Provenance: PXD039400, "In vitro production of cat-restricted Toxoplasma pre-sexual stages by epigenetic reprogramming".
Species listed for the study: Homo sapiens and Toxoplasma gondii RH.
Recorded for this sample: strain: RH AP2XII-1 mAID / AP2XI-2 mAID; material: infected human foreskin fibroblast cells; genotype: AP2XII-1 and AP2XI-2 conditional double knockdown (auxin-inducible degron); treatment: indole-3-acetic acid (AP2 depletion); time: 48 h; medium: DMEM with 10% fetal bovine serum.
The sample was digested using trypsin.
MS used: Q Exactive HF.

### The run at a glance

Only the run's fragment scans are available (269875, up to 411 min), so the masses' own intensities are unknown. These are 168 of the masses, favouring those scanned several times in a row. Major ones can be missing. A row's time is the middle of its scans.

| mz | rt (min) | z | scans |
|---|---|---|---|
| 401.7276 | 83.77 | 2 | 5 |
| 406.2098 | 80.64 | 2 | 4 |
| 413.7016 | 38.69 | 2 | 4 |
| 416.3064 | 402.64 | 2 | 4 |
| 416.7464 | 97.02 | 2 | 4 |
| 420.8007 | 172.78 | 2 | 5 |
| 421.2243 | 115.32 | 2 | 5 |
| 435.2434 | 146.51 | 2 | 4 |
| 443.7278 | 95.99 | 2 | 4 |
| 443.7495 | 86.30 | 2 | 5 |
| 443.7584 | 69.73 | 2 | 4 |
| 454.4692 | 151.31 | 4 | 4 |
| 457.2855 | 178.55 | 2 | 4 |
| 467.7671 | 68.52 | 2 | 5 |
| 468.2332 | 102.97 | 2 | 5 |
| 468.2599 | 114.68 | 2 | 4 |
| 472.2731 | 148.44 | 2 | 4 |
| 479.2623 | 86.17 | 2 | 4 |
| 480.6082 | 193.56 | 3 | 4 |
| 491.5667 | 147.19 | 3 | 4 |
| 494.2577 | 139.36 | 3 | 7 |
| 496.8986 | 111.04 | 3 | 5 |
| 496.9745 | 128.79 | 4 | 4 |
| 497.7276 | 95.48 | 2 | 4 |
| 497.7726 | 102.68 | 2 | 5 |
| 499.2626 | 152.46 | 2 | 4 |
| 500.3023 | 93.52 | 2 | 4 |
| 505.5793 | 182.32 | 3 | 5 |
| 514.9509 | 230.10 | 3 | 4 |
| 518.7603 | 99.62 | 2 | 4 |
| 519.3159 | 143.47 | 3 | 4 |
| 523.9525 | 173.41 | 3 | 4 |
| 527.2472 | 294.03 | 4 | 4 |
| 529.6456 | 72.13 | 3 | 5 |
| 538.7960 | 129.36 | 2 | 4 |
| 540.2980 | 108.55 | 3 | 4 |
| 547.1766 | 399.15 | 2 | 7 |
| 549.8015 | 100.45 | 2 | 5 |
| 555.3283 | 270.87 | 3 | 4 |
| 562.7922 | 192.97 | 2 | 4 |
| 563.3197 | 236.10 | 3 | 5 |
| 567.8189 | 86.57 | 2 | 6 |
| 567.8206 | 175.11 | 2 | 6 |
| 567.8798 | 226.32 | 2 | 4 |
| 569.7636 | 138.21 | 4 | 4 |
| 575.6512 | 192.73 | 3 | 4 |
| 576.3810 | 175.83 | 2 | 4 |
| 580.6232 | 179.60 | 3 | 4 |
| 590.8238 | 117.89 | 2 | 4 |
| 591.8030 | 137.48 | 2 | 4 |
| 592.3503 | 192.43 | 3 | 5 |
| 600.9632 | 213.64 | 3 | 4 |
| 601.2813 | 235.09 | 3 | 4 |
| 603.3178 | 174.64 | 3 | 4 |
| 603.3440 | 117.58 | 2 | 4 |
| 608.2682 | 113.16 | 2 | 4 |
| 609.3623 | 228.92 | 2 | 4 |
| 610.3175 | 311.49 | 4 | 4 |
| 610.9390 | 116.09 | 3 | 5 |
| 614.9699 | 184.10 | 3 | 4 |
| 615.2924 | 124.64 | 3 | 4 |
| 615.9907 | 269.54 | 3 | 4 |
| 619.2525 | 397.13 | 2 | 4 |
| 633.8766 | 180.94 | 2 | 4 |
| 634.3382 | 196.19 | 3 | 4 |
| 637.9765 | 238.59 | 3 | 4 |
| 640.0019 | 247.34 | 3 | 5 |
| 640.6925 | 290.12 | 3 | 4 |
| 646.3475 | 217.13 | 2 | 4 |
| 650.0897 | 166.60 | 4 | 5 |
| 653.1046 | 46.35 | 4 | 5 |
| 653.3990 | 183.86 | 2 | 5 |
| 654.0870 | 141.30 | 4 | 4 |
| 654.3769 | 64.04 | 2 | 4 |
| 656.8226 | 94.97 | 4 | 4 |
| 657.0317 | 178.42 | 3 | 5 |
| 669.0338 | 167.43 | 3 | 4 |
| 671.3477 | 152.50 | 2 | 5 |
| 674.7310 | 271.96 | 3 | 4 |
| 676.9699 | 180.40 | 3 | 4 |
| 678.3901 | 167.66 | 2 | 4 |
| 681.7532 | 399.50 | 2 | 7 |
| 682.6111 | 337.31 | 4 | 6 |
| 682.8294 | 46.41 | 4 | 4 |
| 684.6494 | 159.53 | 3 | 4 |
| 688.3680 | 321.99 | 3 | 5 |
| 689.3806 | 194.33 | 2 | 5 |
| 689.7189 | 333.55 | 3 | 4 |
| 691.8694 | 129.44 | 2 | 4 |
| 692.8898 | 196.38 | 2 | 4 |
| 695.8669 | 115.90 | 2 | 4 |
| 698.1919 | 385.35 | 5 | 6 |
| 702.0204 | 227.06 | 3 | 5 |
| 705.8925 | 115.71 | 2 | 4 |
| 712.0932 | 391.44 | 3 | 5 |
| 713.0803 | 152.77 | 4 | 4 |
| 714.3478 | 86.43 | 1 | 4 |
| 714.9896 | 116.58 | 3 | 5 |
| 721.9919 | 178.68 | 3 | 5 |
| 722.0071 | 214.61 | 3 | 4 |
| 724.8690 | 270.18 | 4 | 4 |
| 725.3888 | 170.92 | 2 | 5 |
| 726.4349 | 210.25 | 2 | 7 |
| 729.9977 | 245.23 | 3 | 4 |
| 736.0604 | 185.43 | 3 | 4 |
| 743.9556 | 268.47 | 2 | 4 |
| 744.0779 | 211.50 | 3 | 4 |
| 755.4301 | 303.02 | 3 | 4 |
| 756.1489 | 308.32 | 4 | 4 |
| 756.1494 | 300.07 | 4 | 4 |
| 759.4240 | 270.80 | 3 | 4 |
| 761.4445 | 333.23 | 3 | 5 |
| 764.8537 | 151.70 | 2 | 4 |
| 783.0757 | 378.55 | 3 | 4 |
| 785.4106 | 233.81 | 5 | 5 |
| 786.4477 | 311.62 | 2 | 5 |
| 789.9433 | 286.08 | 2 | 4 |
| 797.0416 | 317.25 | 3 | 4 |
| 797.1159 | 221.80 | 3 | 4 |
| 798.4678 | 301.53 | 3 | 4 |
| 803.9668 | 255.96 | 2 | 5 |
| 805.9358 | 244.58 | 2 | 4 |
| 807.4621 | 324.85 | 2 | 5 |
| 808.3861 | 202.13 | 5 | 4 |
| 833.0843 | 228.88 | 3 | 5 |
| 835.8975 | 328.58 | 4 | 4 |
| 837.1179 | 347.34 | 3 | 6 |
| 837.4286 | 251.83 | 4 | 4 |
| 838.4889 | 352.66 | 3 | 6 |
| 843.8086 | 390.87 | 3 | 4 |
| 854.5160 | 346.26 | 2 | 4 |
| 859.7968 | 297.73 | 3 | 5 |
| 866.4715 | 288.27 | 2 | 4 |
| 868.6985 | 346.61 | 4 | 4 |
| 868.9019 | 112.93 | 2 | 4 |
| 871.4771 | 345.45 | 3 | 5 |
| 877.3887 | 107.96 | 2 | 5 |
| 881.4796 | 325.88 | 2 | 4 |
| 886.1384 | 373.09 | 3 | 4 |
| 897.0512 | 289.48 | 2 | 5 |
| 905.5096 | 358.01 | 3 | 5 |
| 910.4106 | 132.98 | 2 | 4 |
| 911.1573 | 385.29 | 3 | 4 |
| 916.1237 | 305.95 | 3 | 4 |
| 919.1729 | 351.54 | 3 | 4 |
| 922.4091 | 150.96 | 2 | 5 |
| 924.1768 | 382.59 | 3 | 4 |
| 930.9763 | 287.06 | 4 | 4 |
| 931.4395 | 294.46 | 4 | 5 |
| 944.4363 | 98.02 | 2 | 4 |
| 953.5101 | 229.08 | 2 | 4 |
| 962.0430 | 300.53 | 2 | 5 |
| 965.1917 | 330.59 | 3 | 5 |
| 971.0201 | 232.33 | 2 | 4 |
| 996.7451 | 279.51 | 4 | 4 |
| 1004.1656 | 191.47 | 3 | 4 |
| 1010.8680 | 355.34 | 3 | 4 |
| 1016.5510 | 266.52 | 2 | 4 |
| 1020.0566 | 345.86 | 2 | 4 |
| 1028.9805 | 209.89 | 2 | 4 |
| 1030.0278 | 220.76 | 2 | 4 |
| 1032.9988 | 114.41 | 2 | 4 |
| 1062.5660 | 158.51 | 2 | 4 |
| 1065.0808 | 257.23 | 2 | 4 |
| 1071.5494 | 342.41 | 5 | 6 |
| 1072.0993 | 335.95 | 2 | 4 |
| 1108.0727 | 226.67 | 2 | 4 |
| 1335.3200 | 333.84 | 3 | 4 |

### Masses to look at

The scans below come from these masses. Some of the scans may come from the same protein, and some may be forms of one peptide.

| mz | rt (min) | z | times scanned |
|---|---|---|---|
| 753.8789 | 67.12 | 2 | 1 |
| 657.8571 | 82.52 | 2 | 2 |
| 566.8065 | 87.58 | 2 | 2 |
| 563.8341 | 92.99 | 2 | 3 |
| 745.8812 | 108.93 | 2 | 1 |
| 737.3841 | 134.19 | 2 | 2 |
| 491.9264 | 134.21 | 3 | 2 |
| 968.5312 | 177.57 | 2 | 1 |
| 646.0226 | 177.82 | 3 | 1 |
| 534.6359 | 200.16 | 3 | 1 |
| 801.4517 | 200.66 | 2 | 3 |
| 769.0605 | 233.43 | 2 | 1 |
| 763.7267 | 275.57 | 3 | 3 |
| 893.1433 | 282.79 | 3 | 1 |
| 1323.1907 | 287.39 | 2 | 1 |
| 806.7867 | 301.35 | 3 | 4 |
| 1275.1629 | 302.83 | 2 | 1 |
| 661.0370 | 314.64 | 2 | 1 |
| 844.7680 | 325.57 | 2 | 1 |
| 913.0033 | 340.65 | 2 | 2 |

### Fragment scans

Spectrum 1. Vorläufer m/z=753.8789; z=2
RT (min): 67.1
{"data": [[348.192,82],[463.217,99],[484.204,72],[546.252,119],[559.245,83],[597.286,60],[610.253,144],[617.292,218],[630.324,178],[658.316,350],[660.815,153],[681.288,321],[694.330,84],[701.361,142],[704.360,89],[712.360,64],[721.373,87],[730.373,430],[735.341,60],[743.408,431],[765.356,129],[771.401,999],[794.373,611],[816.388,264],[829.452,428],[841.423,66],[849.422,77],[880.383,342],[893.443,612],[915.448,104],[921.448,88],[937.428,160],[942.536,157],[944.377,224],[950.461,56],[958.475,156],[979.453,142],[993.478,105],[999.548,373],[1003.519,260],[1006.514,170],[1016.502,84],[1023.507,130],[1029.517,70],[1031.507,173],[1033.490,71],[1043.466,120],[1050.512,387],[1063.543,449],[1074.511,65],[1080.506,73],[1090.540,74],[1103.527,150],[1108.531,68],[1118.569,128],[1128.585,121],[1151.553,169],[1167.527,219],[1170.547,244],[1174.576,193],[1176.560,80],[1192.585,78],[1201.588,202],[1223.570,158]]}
Match: LSNEGLVLAM[+15.9949]DGSGK, probability 99%
Source protein: Rhoptry kinase family protein ROP11 (Incomplete catalytic triad) (TGRH88_047120, A0A7J6K2Q9, Toxoplasma gondii)
Peak annotations:
  348.192 y4
  463.217 y5
  484.204 b5-NH3
  546.252 y6-CH4SO
  597.286 b6-NH3
  610.253 y6
  617.292 y7-CH4SO
  681.288 y7
  730.373 y8-CH4SO
  794.373 y8
  893.443 y9
  999.548 y11-CH4SO
  1006.514 y10
  1063.543 y11
  1128.585 y12-CH4SO
  1174.576 y12-H2O
  1192.585 y12
Probable second peptide in the scan: RDETGVLPYSTVDAM[+15.9949]M[+15.9949]TTSR (3+), giving b5 559.245, b6 658.316, b7 771.401, y8 944.377

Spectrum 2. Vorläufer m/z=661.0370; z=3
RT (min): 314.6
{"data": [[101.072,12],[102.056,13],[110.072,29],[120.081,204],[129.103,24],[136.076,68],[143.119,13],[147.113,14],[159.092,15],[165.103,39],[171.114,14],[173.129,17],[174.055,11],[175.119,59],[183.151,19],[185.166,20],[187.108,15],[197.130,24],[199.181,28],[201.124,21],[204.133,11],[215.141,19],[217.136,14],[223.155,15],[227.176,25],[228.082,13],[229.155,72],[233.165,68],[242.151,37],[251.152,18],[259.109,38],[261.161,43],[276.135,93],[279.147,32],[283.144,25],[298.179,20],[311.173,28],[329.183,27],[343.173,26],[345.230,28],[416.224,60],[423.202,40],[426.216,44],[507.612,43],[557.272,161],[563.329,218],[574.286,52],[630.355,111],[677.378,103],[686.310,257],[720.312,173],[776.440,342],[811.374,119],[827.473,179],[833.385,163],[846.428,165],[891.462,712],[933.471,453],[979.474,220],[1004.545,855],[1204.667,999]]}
Match: FQFIIQSLLDVNPYKR, probability 99%
Source protein: Rhoptry kinase family protein ROP11 (Incomplete catalytic triad) (TGRH88_047120, A0A7J6K2Q9, Toxoplasma gondii)
Peak annotations:
  101.072 imm(Q)
  120.081 imm(F)
  136.076 imm(Y)
  173.129 internal SL-CO
  175.119 y1
  199.181 internal II-CO
  201.124 internal SL
  227.176 internal II
  233.165 internal FI-CO
  242.151 internal IQ
  259.109 b2-NH3
  261.161 internal FI
  276.135 b2
  311.173 internal VNP
  329.183 internal IQS
  423.202 b3
  563.329 y4
  677.378 y5
  776.440 y6
  891.462 y7
  1004.545 y8
  1204.667 y10

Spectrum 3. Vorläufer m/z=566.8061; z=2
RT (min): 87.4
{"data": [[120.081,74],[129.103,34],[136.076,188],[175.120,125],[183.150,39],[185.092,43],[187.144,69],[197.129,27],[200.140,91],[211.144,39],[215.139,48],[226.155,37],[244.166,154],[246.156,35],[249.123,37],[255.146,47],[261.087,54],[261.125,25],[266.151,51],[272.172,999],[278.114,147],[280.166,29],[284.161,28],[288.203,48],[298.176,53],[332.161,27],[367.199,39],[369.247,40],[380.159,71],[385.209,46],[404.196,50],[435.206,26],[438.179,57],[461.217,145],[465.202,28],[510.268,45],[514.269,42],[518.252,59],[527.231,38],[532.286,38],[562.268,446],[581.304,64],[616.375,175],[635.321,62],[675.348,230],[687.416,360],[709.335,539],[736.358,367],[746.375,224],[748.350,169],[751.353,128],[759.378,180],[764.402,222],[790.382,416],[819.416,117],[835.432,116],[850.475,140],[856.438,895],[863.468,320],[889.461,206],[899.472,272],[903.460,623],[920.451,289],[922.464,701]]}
Match: IPSVTFTDPR, probability 50%; else LPSVTFTDPR, probability 50%
Leucine and isoleucine cannot be told apart here.
Source protein: Rhoptry kinase family protein ROP11 (Incomplete catalytic triad) (TGRH88_047120, A0A7J6K2Q9, Toxoplasma gondii)
Peak annotations (top candidate):
  120.081 imm(F)
  175.120 y1
  183.150 a2
  211.144 b2
  255.146 y2-NH3
  266.151 internal PSV-H2O
  272.172 y2
  280.166 b3-H2O
  284.161 internal PSV
  298.176 b3
  385.209 internal PSVT
  465.202 internal TFTD
  510.268 y9++
  635.321 y5
  736.358 y6
  835.432 y7
  922.464 y8

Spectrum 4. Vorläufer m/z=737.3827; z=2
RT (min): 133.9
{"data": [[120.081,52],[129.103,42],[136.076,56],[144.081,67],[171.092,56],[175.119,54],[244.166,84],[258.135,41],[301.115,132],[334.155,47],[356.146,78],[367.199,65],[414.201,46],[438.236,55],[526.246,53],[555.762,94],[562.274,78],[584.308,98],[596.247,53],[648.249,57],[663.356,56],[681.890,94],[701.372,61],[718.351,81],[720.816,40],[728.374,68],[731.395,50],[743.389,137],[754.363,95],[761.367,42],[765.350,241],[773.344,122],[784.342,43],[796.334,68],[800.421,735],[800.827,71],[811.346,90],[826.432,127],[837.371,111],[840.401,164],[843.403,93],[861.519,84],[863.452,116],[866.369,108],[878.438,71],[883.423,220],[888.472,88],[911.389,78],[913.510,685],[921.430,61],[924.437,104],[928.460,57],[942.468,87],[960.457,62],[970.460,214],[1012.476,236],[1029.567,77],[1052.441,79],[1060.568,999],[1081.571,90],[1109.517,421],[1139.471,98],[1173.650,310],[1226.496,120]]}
Match: DGQLFLGGFQHVR, probability 99%
Source protein: Rhoptry kinase family protein ROP11 (Incomplete catalytic triad) (TGRH88_047120, A0A7J6K2Q9, Toxoplasma gondii)
Peak annotations:
  120.081 imm(F)
  175.119 y1
  301.115 b3
  414.201 b4
  728.374 precursor-H2O++
  743.389 y6
  800.421 y7
  913.510 y8
  1060.568 y9
  1173.650 y10

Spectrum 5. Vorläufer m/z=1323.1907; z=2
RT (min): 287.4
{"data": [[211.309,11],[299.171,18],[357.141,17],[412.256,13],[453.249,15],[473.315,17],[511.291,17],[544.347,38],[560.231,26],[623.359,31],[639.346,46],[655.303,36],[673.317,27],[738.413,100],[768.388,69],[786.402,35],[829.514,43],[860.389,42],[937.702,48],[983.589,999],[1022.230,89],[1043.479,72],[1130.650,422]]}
Match: DSTAQGLLTGEEAELFPGATLAQVVK, probability 90%
Source protein: SRP40, C-terminal domain-containing protein (TGVEG_209860, V4Z6H2, Toxoplasma gondii)
Peak annotations:
  299.171 internal QGL
  357.141 b4-H2O
  412.256 internal QGLL
  511.291 internal PGATLA
  544.347 y5
  560.231 b6
  655.303 b7-H2O
  673.317 b7
  768.388 b8-H2O
  786.402 b8
  829.514 y8
  983.589 y10
  1130.650 y11

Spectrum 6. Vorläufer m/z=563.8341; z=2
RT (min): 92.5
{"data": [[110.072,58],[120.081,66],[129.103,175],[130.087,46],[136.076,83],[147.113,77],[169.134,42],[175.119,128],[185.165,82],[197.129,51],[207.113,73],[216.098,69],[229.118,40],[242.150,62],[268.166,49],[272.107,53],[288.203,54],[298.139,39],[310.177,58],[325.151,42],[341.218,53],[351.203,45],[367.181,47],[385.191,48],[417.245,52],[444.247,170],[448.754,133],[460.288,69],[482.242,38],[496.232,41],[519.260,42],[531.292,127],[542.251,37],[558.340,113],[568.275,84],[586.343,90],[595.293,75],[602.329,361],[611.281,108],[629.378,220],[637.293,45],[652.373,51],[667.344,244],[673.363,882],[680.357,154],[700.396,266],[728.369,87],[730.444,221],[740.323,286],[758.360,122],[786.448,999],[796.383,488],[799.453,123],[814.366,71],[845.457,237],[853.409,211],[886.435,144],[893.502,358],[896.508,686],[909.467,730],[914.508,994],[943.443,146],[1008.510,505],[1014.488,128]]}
Match: VLQLAANLER, probability 99%
Source protein: Rhoptry kinase family protein ROP11 (Incomplete catalytic triad) (TGRH88_047120, A0A7J6K2Q9, Toxoplasma gondii)
Peak annotations:
  175.119 y1
  185.165 a2
  341.218 b3
  417.245 y3
  448.754 y8-H2O++
  531.292 y4
  602.329 y5
  673.363 y6
  786.448 y7
  914.508 y8

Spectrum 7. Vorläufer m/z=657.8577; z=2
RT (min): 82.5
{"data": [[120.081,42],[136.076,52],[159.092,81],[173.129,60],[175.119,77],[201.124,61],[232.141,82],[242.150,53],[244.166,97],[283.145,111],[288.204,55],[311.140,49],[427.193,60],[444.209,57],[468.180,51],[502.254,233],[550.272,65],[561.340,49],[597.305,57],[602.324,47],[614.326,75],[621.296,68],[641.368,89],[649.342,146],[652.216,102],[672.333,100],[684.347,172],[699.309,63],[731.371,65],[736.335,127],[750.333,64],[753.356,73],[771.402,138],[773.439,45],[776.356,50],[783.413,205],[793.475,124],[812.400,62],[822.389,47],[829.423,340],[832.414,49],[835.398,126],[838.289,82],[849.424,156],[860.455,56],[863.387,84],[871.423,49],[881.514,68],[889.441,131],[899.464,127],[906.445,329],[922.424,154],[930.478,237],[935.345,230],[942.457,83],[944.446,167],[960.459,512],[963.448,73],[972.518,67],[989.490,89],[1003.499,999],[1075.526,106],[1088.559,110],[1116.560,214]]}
Match: LAGIAGTLAGEGER, probability 90%
Source protein: HEAT repeat-containing protein (BN1205_084400, V4Z0S5, Toxoplasma gondii)
Peak annotations:
  175.119 y1
  242.150 b3
  649.342 precursor-NH3++
  731.371 y7
  832.414 y8
  871.423 y9-H2O
  889.441 y9
Probable second peptide in the scan: SLLPGC[+57.0215]QSVISR (2+), giving b2 201.124, y5 561.340, y7 849.424, y8 906.445, y9 1003.499

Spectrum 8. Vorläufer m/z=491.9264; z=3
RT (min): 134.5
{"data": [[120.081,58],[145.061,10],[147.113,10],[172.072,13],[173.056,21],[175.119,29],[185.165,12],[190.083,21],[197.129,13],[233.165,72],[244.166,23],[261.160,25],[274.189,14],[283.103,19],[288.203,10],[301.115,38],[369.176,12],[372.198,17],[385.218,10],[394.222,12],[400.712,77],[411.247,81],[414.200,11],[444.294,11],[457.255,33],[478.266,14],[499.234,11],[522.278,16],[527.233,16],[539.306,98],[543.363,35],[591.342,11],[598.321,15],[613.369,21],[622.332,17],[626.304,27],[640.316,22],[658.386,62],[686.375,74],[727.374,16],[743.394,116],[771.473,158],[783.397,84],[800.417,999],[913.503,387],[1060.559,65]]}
Same neutral mass as scan 4, in a different charge state. Recurring here: that scan's b3, b4, y1, y6, y7 and y8.
Match: DGQLFLGGFQHVR, probability 99%
Source protein: Rhoptry kinase family protein ROP11 (Incomplete catalytic triad) (TGRH88_047120, A0A7J6K2Q9, Toxoplasma gondii)
Peak annotations:
  120.081 imm(F)
  145.061 a2
  173.056 b2
  175.119 y1
  233.165 internal LF-CO
  261.160 internal LF
  274.189 y2
  283.103 b3-H2O
  301.115 b3
  372.198 y6++
  394.222 y3-NH3
  400.712 y7++
  411.247 y3
  414.200 b4
  457.255 y8++
  522.278 y4-NH3
  539.306 y4
  686.375 y5
  743.394 y6
  783.397 y7-NH3
  800.417 y7
  913.503 y8

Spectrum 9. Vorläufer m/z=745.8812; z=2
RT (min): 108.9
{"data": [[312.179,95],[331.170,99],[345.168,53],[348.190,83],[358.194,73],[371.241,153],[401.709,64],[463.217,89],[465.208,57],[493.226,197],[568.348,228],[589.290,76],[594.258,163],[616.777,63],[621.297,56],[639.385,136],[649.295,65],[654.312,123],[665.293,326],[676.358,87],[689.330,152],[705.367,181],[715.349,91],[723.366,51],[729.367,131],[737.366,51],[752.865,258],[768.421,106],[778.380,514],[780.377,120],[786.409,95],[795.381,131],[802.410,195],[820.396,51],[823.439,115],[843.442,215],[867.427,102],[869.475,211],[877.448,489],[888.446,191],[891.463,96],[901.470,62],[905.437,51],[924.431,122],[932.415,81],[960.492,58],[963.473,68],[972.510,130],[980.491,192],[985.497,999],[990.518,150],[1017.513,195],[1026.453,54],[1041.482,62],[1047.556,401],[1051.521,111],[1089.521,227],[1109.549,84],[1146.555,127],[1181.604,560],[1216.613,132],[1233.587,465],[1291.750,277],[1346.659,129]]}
Against scan 1, this peptide measures about 16.00 Da lighter. Recurring here: that scan's y4 and y5. Moved by the same mass: that scan's y6 to 594.258, y7 to 665.293, y8 to 778.380, y9 to 877.448, y11 to 1047.556.
Match: LSNEGLVLAMDGSGK, probability 99%
Source protein: Rhoptry kinase family protein ROP11 (Incomplete catalytic triad) (TGRH88_047120, A0A7J6K2Q9, Toxoplasma gondii)
Peak annotations:
  348.190 y4
  463.217 y5
  594.258 y6
  665.293 y7
  737.366 precursor-NH3++
  778.380 y8
  877.448 y9
  1047.556 y11
Probable second peptide in the scan: LDETGNLM[+15.9949]ISEGHFASETIR (3+), giving y7 823.439, y8 960.492, y9 1017.513, y10 1146.555, y11 1233.587

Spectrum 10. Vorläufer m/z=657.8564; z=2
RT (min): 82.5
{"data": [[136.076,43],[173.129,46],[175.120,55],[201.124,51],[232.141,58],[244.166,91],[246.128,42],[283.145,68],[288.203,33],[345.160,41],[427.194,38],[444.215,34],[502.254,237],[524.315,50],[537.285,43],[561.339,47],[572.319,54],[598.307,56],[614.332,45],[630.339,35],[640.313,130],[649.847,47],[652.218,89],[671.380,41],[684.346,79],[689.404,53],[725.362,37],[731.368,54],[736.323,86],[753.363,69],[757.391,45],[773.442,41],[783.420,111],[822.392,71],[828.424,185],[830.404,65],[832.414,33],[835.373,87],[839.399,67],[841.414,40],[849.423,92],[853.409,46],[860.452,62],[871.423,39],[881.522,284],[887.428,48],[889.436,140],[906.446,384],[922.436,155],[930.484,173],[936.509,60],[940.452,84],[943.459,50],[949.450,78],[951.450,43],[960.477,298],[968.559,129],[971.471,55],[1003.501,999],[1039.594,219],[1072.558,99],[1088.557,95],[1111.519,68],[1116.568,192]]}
The same precursor as scan 7 and at about the same time. The peaks in common include scan 7's y1, y7, y8 and y9.
Match: LAGIAGTLAGEGER, probability 90%
Source protein: HEAT repeat-containing protein (BN1205_084400, V4Z0S5, Toxoplasma gondii)
Peak annotations:
  175.120 y1
  537.285 y11++
  731.368 y7
  832.414 y8
  871.423 y9-H2O
  889.436 y9
  936.509 b11-H2O
  943.459 y10-NH3
  960.477 y10
Probable second peptide in the scan: SLLPGC[+57.0215]QSVISR (2+), giving b2 201.124, y5 561.339, y7 849.423, y8 906.446, y9 1003.501

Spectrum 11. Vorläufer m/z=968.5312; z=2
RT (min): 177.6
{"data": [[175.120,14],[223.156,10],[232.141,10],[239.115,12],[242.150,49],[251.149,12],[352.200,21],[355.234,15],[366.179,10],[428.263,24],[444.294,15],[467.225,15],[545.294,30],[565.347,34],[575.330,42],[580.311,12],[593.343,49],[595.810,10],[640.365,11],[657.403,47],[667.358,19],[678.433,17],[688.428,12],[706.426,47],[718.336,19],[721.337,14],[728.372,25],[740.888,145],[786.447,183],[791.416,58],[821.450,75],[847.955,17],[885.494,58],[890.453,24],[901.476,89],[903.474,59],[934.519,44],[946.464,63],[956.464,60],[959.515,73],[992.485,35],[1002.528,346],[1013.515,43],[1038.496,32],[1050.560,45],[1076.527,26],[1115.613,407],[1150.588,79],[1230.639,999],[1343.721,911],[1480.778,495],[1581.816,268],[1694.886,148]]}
Match: LQLTHLDITDENVLVGR, probability 99%
Source protein: Rhoptry kinase family protein ROP11 (Incomplete catalytic triad) (TGRH88_047120, A0A7J6K2Q9, Toxoplasma gondii)
Peak annotations:
  175.120 y1
  223.156 internal HL-CO
  232.141 y2
  239.115 internal TH
  242.150 b2
  251.149 internal HL
  352.200 internal LTH
  355.234 b3
  366.179 internal HLD
  444.294 y4
  467.225 internal THLD
  565.347 a5
  575.330 b5-H2O
  593.343 b5
  657.403 y6
  678.433 a6
  706.426 b6
  740.888 y13++
  786.447 y7
  791.416 y14++
  821.450 b7
  847.955 y15++
  901.476 y8
  903.474 y16-NH3++
  934.519 b8
  959.515 precursor-H2O++
  1002.528 y9
  1115.613 y10
  1230.639 y11
  1343.721 y12
  1480.778 y13
  1581.816 y14
  1694.886 y15

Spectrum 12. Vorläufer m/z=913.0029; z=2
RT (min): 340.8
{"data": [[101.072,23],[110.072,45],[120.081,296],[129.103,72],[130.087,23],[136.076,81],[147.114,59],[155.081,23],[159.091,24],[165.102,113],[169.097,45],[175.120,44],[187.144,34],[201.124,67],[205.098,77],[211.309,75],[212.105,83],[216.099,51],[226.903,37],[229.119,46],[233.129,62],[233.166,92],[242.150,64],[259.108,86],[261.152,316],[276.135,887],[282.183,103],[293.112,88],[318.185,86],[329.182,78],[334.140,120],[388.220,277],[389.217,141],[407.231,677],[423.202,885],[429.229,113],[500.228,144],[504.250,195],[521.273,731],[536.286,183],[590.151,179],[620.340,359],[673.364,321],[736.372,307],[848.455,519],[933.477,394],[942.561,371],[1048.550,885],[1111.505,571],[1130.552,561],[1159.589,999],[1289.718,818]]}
Relative to scan 2, the neutral mass is about 156.10 Da lighter. The peaks in common include that scan's b2 and b3. Moved by the same mass: that scan's y4 to 407.231 (y3 here), y5 to 521.273 (y4 here), y6 to 620.340 (y5 here), y8 to 848.455 (y7 here).
Match: FQFIIQSLLDVNPYK, probability 99%
Source protein: Rhoptry kinase family protein ROP11 (Incomplete catalytic triad) (TGRH88_047120, A0A7J6K2Q9, Toxoplasma gondii)
Peak annotations:
  101.072 imm(Q)
  120.081 imm(F)
  129.103 y1-H2O
  130.087 y1-NH3
  136.076 imm(Y)
  147.114 y1
  201.124 internal SL
  212.105 internal NP
  216.099 internal QS
  229.119 internal LD
  242.150 internal IQ
  259.108 b2-NH3
  276.135 b2
  329.182 internal IQS
  389.217 y3-H2O
  407.231 y3
  423.202 b3
  504.250 y4-NH3
  521.273 y4
  536.286 b4
  620.340 y5
  848.455 y7
  1159.589 y10-NH3
  1289.718 y11

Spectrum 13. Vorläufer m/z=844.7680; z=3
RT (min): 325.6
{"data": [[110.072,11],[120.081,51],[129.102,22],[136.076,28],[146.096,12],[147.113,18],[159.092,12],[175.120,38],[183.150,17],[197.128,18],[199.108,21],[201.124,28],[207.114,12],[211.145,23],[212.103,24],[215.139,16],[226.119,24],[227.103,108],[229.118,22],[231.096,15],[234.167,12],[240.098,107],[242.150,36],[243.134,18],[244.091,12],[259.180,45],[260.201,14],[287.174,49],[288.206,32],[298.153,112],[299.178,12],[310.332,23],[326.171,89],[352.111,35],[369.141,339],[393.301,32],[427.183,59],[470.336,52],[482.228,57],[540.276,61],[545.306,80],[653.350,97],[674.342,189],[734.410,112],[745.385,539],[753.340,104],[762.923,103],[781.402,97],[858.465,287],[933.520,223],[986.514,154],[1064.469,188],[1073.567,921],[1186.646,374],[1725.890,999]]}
Match: [-17.0265]-QQELPEVPEAELLSQLAEEQLR, probability 99%
Source protein: Rhoptry kinase family protein ROP11 (Incomplete catalytic triad) (TGRH88_047120, A0A7J6K2Q9, Toxoplasma gondii)
Peak annotations:
  175.120 y1
  183.150 internal LP-CO
  197.128 internal VP
  199.108 internal PE-CO
  201.124 internal LS
  211.145 internal LP
  212.103 a2
  215.139 internal EL-CO
  227.103 internal PE
  229.118 internal EV
  240.098 b2
  242.150 internal QL
  243.134 internal EL
  288.206 y2
  326.171 internal PEV
  352.111 b3-NH3
  369.141 b3
  427.183 internal PEAE
  482.228 b4
  545.306 y4
  653.350 internal PEAELL
  674.342 y5
  745.385 y6
  858.465 y7
  986.514 y8
  1073.567 y9
  1186.646 y10
  1725.890 y15

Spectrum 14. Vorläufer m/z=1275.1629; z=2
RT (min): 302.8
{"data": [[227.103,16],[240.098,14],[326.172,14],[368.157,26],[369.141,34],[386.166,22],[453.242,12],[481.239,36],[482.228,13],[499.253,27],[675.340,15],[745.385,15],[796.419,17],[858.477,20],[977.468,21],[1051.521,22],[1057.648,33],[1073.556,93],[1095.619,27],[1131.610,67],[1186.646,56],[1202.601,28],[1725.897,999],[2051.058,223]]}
Relative to scan 13, the neutral mass is about 17.03 Da heavier. Shared peaks include that scan's y6, y7, y9, y10 and y15. Shifted by that mass: scan 13's b3 to 386.166, b4 to 499.253.
Match: QQELPEVPEAELLSQLAEEQLR, probability 90%
Source protein: Rhoptry kinase family protein ROP11 (Incomplete catalytic triad) (TGRH88_047120, A0A7J6K2Q9, Toxoplasma gondii)
Peak annotations:
  227.103 internal PE
  240.098 b2-NH3
  326.172 internal PEV
  368.157 b3-H2O
  369.141 b3-NH3
  386.166 b3
  481.239 b4-H2O
  482.228 b4-NH3
  499.253 b4
  745.385 y6
  858.477 y7
  1073.556 y9
  1186.646 y10
  1202.601 y21-NH3++
  1725.897 y15
  2051.058 y18

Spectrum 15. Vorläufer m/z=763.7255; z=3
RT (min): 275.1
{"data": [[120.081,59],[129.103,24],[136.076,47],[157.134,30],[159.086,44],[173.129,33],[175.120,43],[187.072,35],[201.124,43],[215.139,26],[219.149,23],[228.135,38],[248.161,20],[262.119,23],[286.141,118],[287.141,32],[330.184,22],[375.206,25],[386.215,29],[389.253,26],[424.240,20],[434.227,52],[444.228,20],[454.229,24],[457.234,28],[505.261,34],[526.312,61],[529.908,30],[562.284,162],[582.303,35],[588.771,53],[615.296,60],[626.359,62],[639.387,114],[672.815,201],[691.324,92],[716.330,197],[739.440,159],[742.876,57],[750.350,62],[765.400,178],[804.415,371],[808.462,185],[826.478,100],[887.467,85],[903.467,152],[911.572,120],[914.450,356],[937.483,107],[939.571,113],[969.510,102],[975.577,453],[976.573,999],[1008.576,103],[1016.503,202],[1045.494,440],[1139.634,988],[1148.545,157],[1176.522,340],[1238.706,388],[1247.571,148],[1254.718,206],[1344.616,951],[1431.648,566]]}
Match: AILNFVTVSPAMMC[+57.0215]DLHTLR, probability 99%
Source protein: Rhoptry kinase family protein ROP11 (Incomplete catalytic triad) (TGRH88_047120, A0A7J6K2Q9, Toxoplasma gondii)
Peak annotations:
  120.081 imm(F)
  157.134 a2
  175.120 y1
  375.206 internal LNF
  389.253 y3
  526.312 y4
  588.771 y9++
  639.387 y5
  672.815 y11++
  716.330 y12++
  914.450 y7
  1045.494 y8
  1176.522 y9
  1247.571 y10
  1344.616 y11
  1431.648 y12
Probable second peptide in the scan: IRNELLSISLDEVLEGAGETK (3+), giving y2 248.161, y4 434.227, y5 505.261, y6 562.284, b5 626.359, y7 691.324, y8 804.415, b7 826.478

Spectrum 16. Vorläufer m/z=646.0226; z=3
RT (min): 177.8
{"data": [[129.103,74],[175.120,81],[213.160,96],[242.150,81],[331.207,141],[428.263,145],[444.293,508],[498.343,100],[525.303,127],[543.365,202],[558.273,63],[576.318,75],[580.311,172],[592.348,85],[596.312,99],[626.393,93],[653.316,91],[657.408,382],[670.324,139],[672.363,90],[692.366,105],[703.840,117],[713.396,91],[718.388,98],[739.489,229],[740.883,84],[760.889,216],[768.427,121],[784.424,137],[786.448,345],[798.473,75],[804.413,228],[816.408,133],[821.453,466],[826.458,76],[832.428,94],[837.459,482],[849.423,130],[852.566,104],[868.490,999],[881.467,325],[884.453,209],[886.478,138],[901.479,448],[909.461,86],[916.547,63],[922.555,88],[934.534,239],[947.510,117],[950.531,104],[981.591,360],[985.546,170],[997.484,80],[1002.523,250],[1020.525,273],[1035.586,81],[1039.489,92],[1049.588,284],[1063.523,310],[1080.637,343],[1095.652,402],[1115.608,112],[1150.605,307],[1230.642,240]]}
Same neutral mass as scan 11, at another charge and at about the same time. Recurring here: scan 11's y4, y6, y7, y8, y9, y10, y11 and y13++.
Match: LQLTHLDITDENVLVGR, probability 99%
Source protein: Rhoptry kinase family protein ROP11 (Incomplete catalytic triad) (TGRH88_047120, A0A7J6K2Q9, Toxoplasma gondii)
Peak annotations:
  175.120 y1
  213.160 internal VL
  242.150 b2
  331.207 y3
  444.293 y4
  543.365 y5
  576.318 b5-NH3
  657.408 y6
  672.363 y12++
  740.883 y13++
  768.427 y7-H2O
  786.448 y7
  804.413 b7-NH3
  821.453 b7
  881.467 b16++
  884.453 y8-NH3
  901.479 y8
  934.534 b8
  1002.523 y9
  1035.586 b9
  1115.608 y10
  1150.605 b10
  1230.642 y11

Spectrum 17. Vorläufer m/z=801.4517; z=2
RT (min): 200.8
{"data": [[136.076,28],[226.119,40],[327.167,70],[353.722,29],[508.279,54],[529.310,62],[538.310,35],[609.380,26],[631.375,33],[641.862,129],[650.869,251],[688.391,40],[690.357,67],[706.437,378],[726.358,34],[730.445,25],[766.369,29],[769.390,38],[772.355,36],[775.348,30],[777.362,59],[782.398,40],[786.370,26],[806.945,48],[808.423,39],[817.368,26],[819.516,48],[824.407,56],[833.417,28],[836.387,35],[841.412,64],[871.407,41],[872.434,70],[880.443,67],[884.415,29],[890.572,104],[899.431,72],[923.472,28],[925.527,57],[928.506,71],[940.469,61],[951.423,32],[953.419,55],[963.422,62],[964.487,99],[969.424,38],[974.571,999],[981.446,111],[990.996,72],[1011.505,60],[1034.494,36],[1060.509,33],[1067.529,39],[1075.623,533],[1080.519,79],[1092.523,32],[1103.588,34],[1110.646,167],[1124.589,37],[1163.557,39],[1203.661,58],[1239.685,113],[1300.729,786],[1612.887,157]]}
Match: STLPQTPFVIETLR, probability 90%
Source protein: Rhoptry kinase family protein ROP11 (Incomplete catalytic triad) (TGRH88_047120, A0A7J6K2Q9, Toxoplasma gondii)
Peak annotations:
  226.119 internal PQ
  327.167 internal PQT
  529.310 y9-H2O++
  538.310 y9++
  631.375 y5
  641.862 y11-H2O++
  650.869 y11++
  730.445 y6
  872.434 b8
  974.571 y8
  1075.623 y9
  1203.661 y10
  1300.729 y11
Probable second peptide in the scan: TTGIVM[+15.9949]DSGDGVTHTVPIYEGYALPHAILR (4+), giving y5 609.380, y6 706.437, y7 819.516, y10 1110.646, y11 1239.685, y14 1612.887

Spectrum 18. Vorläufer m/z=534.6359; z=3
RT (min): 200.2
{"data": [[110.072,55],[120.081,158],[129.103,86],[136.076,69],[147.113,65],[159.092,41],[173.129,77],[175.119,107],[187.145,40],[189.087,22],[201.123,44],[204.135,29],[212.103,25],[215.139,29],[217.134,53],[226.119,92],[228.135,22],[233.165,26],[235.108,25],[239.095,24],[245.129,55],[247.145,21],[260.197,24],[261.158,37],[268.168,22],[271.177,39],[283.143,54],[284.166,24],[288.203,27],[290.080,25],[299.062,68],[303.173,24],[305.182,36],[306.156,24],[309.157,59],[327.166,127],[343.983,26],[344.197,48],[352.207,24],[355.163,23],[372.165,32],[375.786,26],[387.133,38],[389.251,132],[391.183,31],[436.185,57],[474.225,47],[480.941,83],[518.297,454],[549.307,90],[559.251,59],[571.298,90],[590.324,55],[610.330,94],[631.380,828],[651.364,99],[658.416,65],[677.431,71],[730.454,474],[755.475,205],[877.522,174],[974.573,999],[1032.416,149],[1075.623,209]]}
Same neutral mass as scan 17, in a different charge state. The peaks in common include that scan's y5, y6, y8 and y9.
Match: STLPQTPFVIETLR, probability 99%
Source protein: Rhoptry kinase family protein ROP11 (Incomplete catalytic triad) (TGRH88_047120, A0A7J6K2Q9, Toxoplasma gondii)
Peak annotations:
  120.081 imm(F)
  175.119 y1
  187.145 internal TL-CO
  189.087 b2
  215.139 internal TL
  217.134 internal PF-CO
  226.119 internal PQ
  245.129 internal PF
  247.145 internal FV
  271.177 y2-NH3
  288.203 y2
  309.157 internal PQT-H2O
  327.166 internal PQT
  344.197 internal PFV
  389.251 y3
  518.297 y4
  610.330 b6-H2O
  631.380 y5
  730.454 y6
  877.522 y7
  974.573 y8
  1075.623 y9

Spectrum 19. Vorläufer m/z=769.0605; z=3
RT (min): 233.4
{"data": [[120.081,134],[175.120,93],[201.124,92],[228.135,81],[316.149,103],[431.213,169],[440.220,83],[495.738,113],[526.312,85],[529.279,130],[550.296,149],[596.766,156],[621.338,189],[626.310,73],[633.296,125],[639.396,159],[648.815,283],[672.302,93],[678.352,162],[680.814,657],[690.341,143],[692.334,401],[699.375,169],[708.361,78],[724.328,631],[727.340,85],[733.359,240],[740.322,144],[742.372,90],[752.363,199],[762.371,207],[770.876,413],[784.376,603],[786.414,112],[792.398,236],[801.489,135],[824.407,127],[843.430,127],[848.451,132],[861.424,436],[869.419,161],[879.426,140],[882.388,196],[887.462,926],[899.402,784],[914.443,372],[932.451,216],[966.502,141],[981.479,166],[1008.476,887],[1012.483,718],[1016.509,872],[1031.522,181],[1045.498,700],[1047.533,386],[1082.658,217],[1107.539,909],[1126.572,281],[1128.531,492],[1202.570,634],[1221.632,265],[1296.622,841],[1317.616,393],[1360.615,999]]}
Against scan 15, this peptide measures about 16.01 Da heavier. The peaks in common include scan 15's y1, y4, y5, y7 and y8. Moved by the same mass, divided by the ion's charge: scan 15's y9++ to 596.766, y11 to 1360.615, y11++ to 680.814, y12++ to 724.328.
Match: AILNFVTVSPAM[+15.9949]MC[+57.0215]DLHTLR, probability 85%
Source protein: Rhoptry kinase family protein ROP11 (Incomplete catalytic triad) (TGRH88_047120, A0A7J6K2Q9, Toxoplasma gondii)
Peak annotations:
  120.081 imm(F)
  175.120 y1
  526.312 y4
  596.766 y9++
  639.396 y5
  648.815 y11-CH4SO++
  672.302 y11-NH3++
  680.814 y11++
  692.334 y12-CH4SO++
  724.328 y12++
  914.443 y7
  1045.498 y8
  1128.531 y9-CH4SO
  1296.622 y11-CH4SO
  1360.615 y11
Probable second peptide in the scan: AFDWETSFTYLR (2+), giving y6 786.414, y7 887.462, y8 1016.509, y10 1317.616

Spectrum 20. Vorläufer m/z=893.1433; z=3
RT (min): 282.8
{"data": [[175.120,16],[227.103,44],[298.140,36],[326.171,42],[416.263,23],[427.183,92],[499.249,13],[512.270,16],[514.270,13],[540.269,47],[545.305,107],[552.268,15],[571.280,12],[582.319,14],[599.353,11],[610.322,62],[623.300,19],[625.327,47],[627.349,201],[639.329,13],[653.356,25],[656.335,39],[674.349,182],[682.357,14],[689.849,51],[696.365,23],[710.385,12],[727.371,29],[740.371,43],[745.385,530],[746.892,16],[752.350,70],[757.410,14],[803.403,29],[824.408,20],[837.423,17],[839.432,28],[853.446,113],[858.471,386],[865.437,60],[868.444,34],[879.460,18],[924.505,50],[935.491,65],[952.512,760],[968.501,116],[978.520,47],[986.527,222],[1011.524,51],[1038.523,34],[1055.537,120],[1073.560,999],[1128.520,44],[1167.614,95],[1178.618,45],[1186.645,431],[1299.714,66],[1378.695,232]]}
Against scan 14, this peptide measures about 128.10 Da heavier. Shared peaks include that scan's y6, y7, y9 and y10. Shifted by that mass: scan 14's b4 to 627.349 (b5 here).
Match: KQQELPEVPEAELLSQLAEEQLR, probability 99%
Source protein: Rhoptry kinase family protein ROP11 (Incomplete catalytic triad) (TGRH88_047120, A0A7J6K2Q9, Toxoplasma gondii)
Peak annotations:
  175.120 y1
  227.103 internal PE
  298.140 internal PEA
  326.171 internal PEV
  416.263 y3
  427.183 internal PEAE
  499.249 internal QQEL
  540.269 internal PEAEL
  545.305 y4
  552.268 internal PEVPE
  599.353 a5
  610.322 b5-NH3
  625.327 b11++
  627.349 b5
  653.356 internal PEAELL
  656.335 y5-H2O
  674.349 y5
  689.849 b12++
  727.371 y6-H2O
  745.385 y6
  853.446 b7
  858.471 y7
  935.491 b8-NH3
  952.512 b8
  986.527 y8
  1073.560 y9
  1178.618 b10
  1186.645 y10
  1378.695 b12

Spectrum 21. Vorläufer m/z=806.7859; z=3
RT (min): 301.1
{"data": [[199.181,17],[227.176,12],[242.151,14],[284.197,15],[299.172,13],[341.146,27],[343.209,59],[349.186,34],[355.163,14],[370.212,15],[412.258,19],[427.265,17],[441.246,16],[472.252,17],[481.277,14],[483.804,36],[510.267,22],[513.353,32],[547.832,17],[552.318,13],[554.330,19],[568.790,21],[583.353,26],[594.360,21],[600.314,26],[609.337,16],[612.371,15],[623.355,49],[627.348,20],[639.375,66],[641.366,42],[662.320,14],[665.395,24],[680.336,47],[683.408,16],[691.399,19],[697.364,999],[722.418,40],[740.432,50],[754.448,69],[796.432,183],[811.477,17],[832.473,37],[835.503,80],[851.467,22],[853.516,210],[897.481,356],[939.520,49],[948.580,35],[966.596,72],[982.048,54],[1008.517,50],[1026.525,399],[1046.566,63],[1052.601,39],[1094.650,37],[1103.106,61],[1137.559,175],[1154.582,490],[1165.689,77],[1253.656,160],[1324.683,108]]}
Match: ILGAGAASIVIQAVQETVPQEPAR, probability 99%
Source protein: Rhoptry kinase family protein ROP11 (Incomplete catalytic triad) (TGRH88_047120, A0A7J6K2Q9, Toxoplasma gondii)
Peak annotations:
  199.181 a2
  227.176 b2
  242.151 internal IQ
  284.197 b3
  299.172 internal QAV
  343.209 y3
  349.186 y6++
  355.163 internal PQE
  412.258 b5
  472.252 y4
  554.330 b7
  568.790 y10-H2O++
  600.314 y5
  623.355 b8-H2O
  641.366 b8
  680.336 y6-NH3
  697.364 y6
  754.448 b9
  796.432 y7
  835.503 b10-H2O
  853.516 b10
  897.481 y8
  966.596 b11
  1008.517 y9-H2O
  1026.525 y9
  1094.650 b12
  1137.559 y10-NH3
  1154.582 y10
  1165.689 b13
  1253.656 y11
  1324.683 y12

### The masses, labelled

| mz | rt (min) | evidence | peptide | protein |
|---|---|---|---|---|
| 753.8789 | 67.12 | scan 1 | LSNEGLVLAM[+15.9949]DGSGK | Rhoptry kinase family protein ROP11 (Incomplete catalytic triad) (A0A7J6K2Q9) |
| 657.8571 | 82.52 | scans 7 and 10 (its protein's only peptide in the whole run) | LAGIAGTLAGEGER | HEAT repeat-containing protein (V4Z0S5) (rests on one peptide) |
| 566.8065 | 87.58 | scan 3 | IPSVTFTDPR (I or L uncertain) | Rhoptry kinase family protein ROP11 (Incomplete catalytic triad) (A0A7J6K2Q9) |
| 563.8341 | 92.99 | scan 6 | VLQLAANLER | Rhoptry kinase family protein ROP11 (Incomplete catalytic triad) (A0A7J6K2Q9) |
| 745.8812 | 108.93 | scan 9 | LSNEGLVLAMDGSGK | Rhoptry kinase family protein ROP11 (Incomplete catalytic triad) (A0A7J6K2Q9) |
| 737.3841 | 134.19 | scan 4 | DGQLFLGGFQHVR | Rhoptry kinase family protein ROP11 (Incomplete catalytic triad) (A0A7J6K2Q9) |
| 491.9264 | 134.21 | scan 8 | DGQLFLGGFQHVR | Rhoptry kinase family protein ROP11 (Incomplete catalytic triad) (A0A7J6K2Q9) |
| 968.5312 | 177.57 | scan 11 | LQLTHLDITDENVLVGR | Rhoptry kinase family protein ROP11 (Incomplete catalytic triad) (A0A7J6K2Q9) |
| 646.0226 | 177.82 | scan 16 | LQLTHLDITDENVLVGR | Rhoptry kinase family protein ROP11 (Incomplete catalytic triad) (A0A7J6K2Q9) |
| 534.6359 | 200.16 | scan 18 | STLPQTPFVIETLR | Rhoptry kinase family protein ROP11 (Incomplete catalytic triad) (A0A7J6K2Q9) |
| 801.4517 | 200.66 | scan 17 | STLPQTPFVIETLR | Rhoptry kinase family protein ROP11 (Incomplete catalytic triad) (A0A7J6K2Q9) |
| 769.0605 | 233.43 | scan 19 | AILNFVTVSPAM[+15.9949]MC[+57.0215]DLHTLR | Rhoptry kinase family protein ROP11 (Incomplete catalytic triad) (A0A7J6K2Q9) |
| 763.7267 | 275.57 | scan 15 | AILNFVTVSPAMMC[+57.0215]DLHTLR | Rhoptry kinase family protein ROP11 (Incomplete catalytic triad) (A0A7J6K2Q9) |
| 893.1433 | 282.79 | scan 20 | KQQELPEVPEAELLSQLAEEQLR | Rhoptry kinase family protein ROP11 (Incomplete catalytic triad) (A0A7J6K2Q9) |
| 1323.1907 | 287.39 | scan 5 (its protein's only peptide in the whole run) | DSTAQGLLTGEEAELFPGATLAQVVK | SRP40, C-terminal domain-containing protein (V4Z6H2) (rests on one peptide) |
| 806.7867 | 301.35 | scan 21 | ILGAGAASIVIQAVQETVPQEPAR | Rhoptry kinase family protein ROP11 (Incomplete catalytic triad) (A0A7J6K2Q9) |
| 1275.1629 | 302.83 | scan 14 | QQELPEVPEAELLSQLAEEQLR | Rhoptry kinase family protein ROP11 (Incomplete catalytic triad) (A0A7J6K2Q9) |
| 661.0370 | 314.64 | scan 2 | FQFIIQSLLDVNPYKR | Rhoptry kinase family protein ROP11 (Incomplete catalytic triad) (A0A7J6K2Q9) |
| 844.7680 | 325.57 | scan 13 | [-17.0265]-QQELPEVPEAELLSQLAEEQLR | Rhoptry kinase family protein ROP11 (Incomplete catalytic triad) (A0A7J6K2Q9) |
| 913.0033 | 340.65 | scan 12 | FQFIIQSLLDVNPYK | Rhoptry kinase family protein ROP11 (Incomplete catalytic triad) (A0A7J6K2Q9) |

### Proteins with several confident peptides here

- Scans 1, 2, 3, 4, 6, 8, 9, 11, 12, 13, 14, 15, 16, 17, 18, 19, 20 and 21: 12 peptides of Rhoptry kinase family protein ROP11 (Incomplete catalytic triad) (TGRH88_047120, A0A7J6K2Q9, Toxoplasma gondii). These scans cover residues 155-168, 186-209, 243-265, 299-333, 349-388, 399-408 and 496-511 of its 526 residues.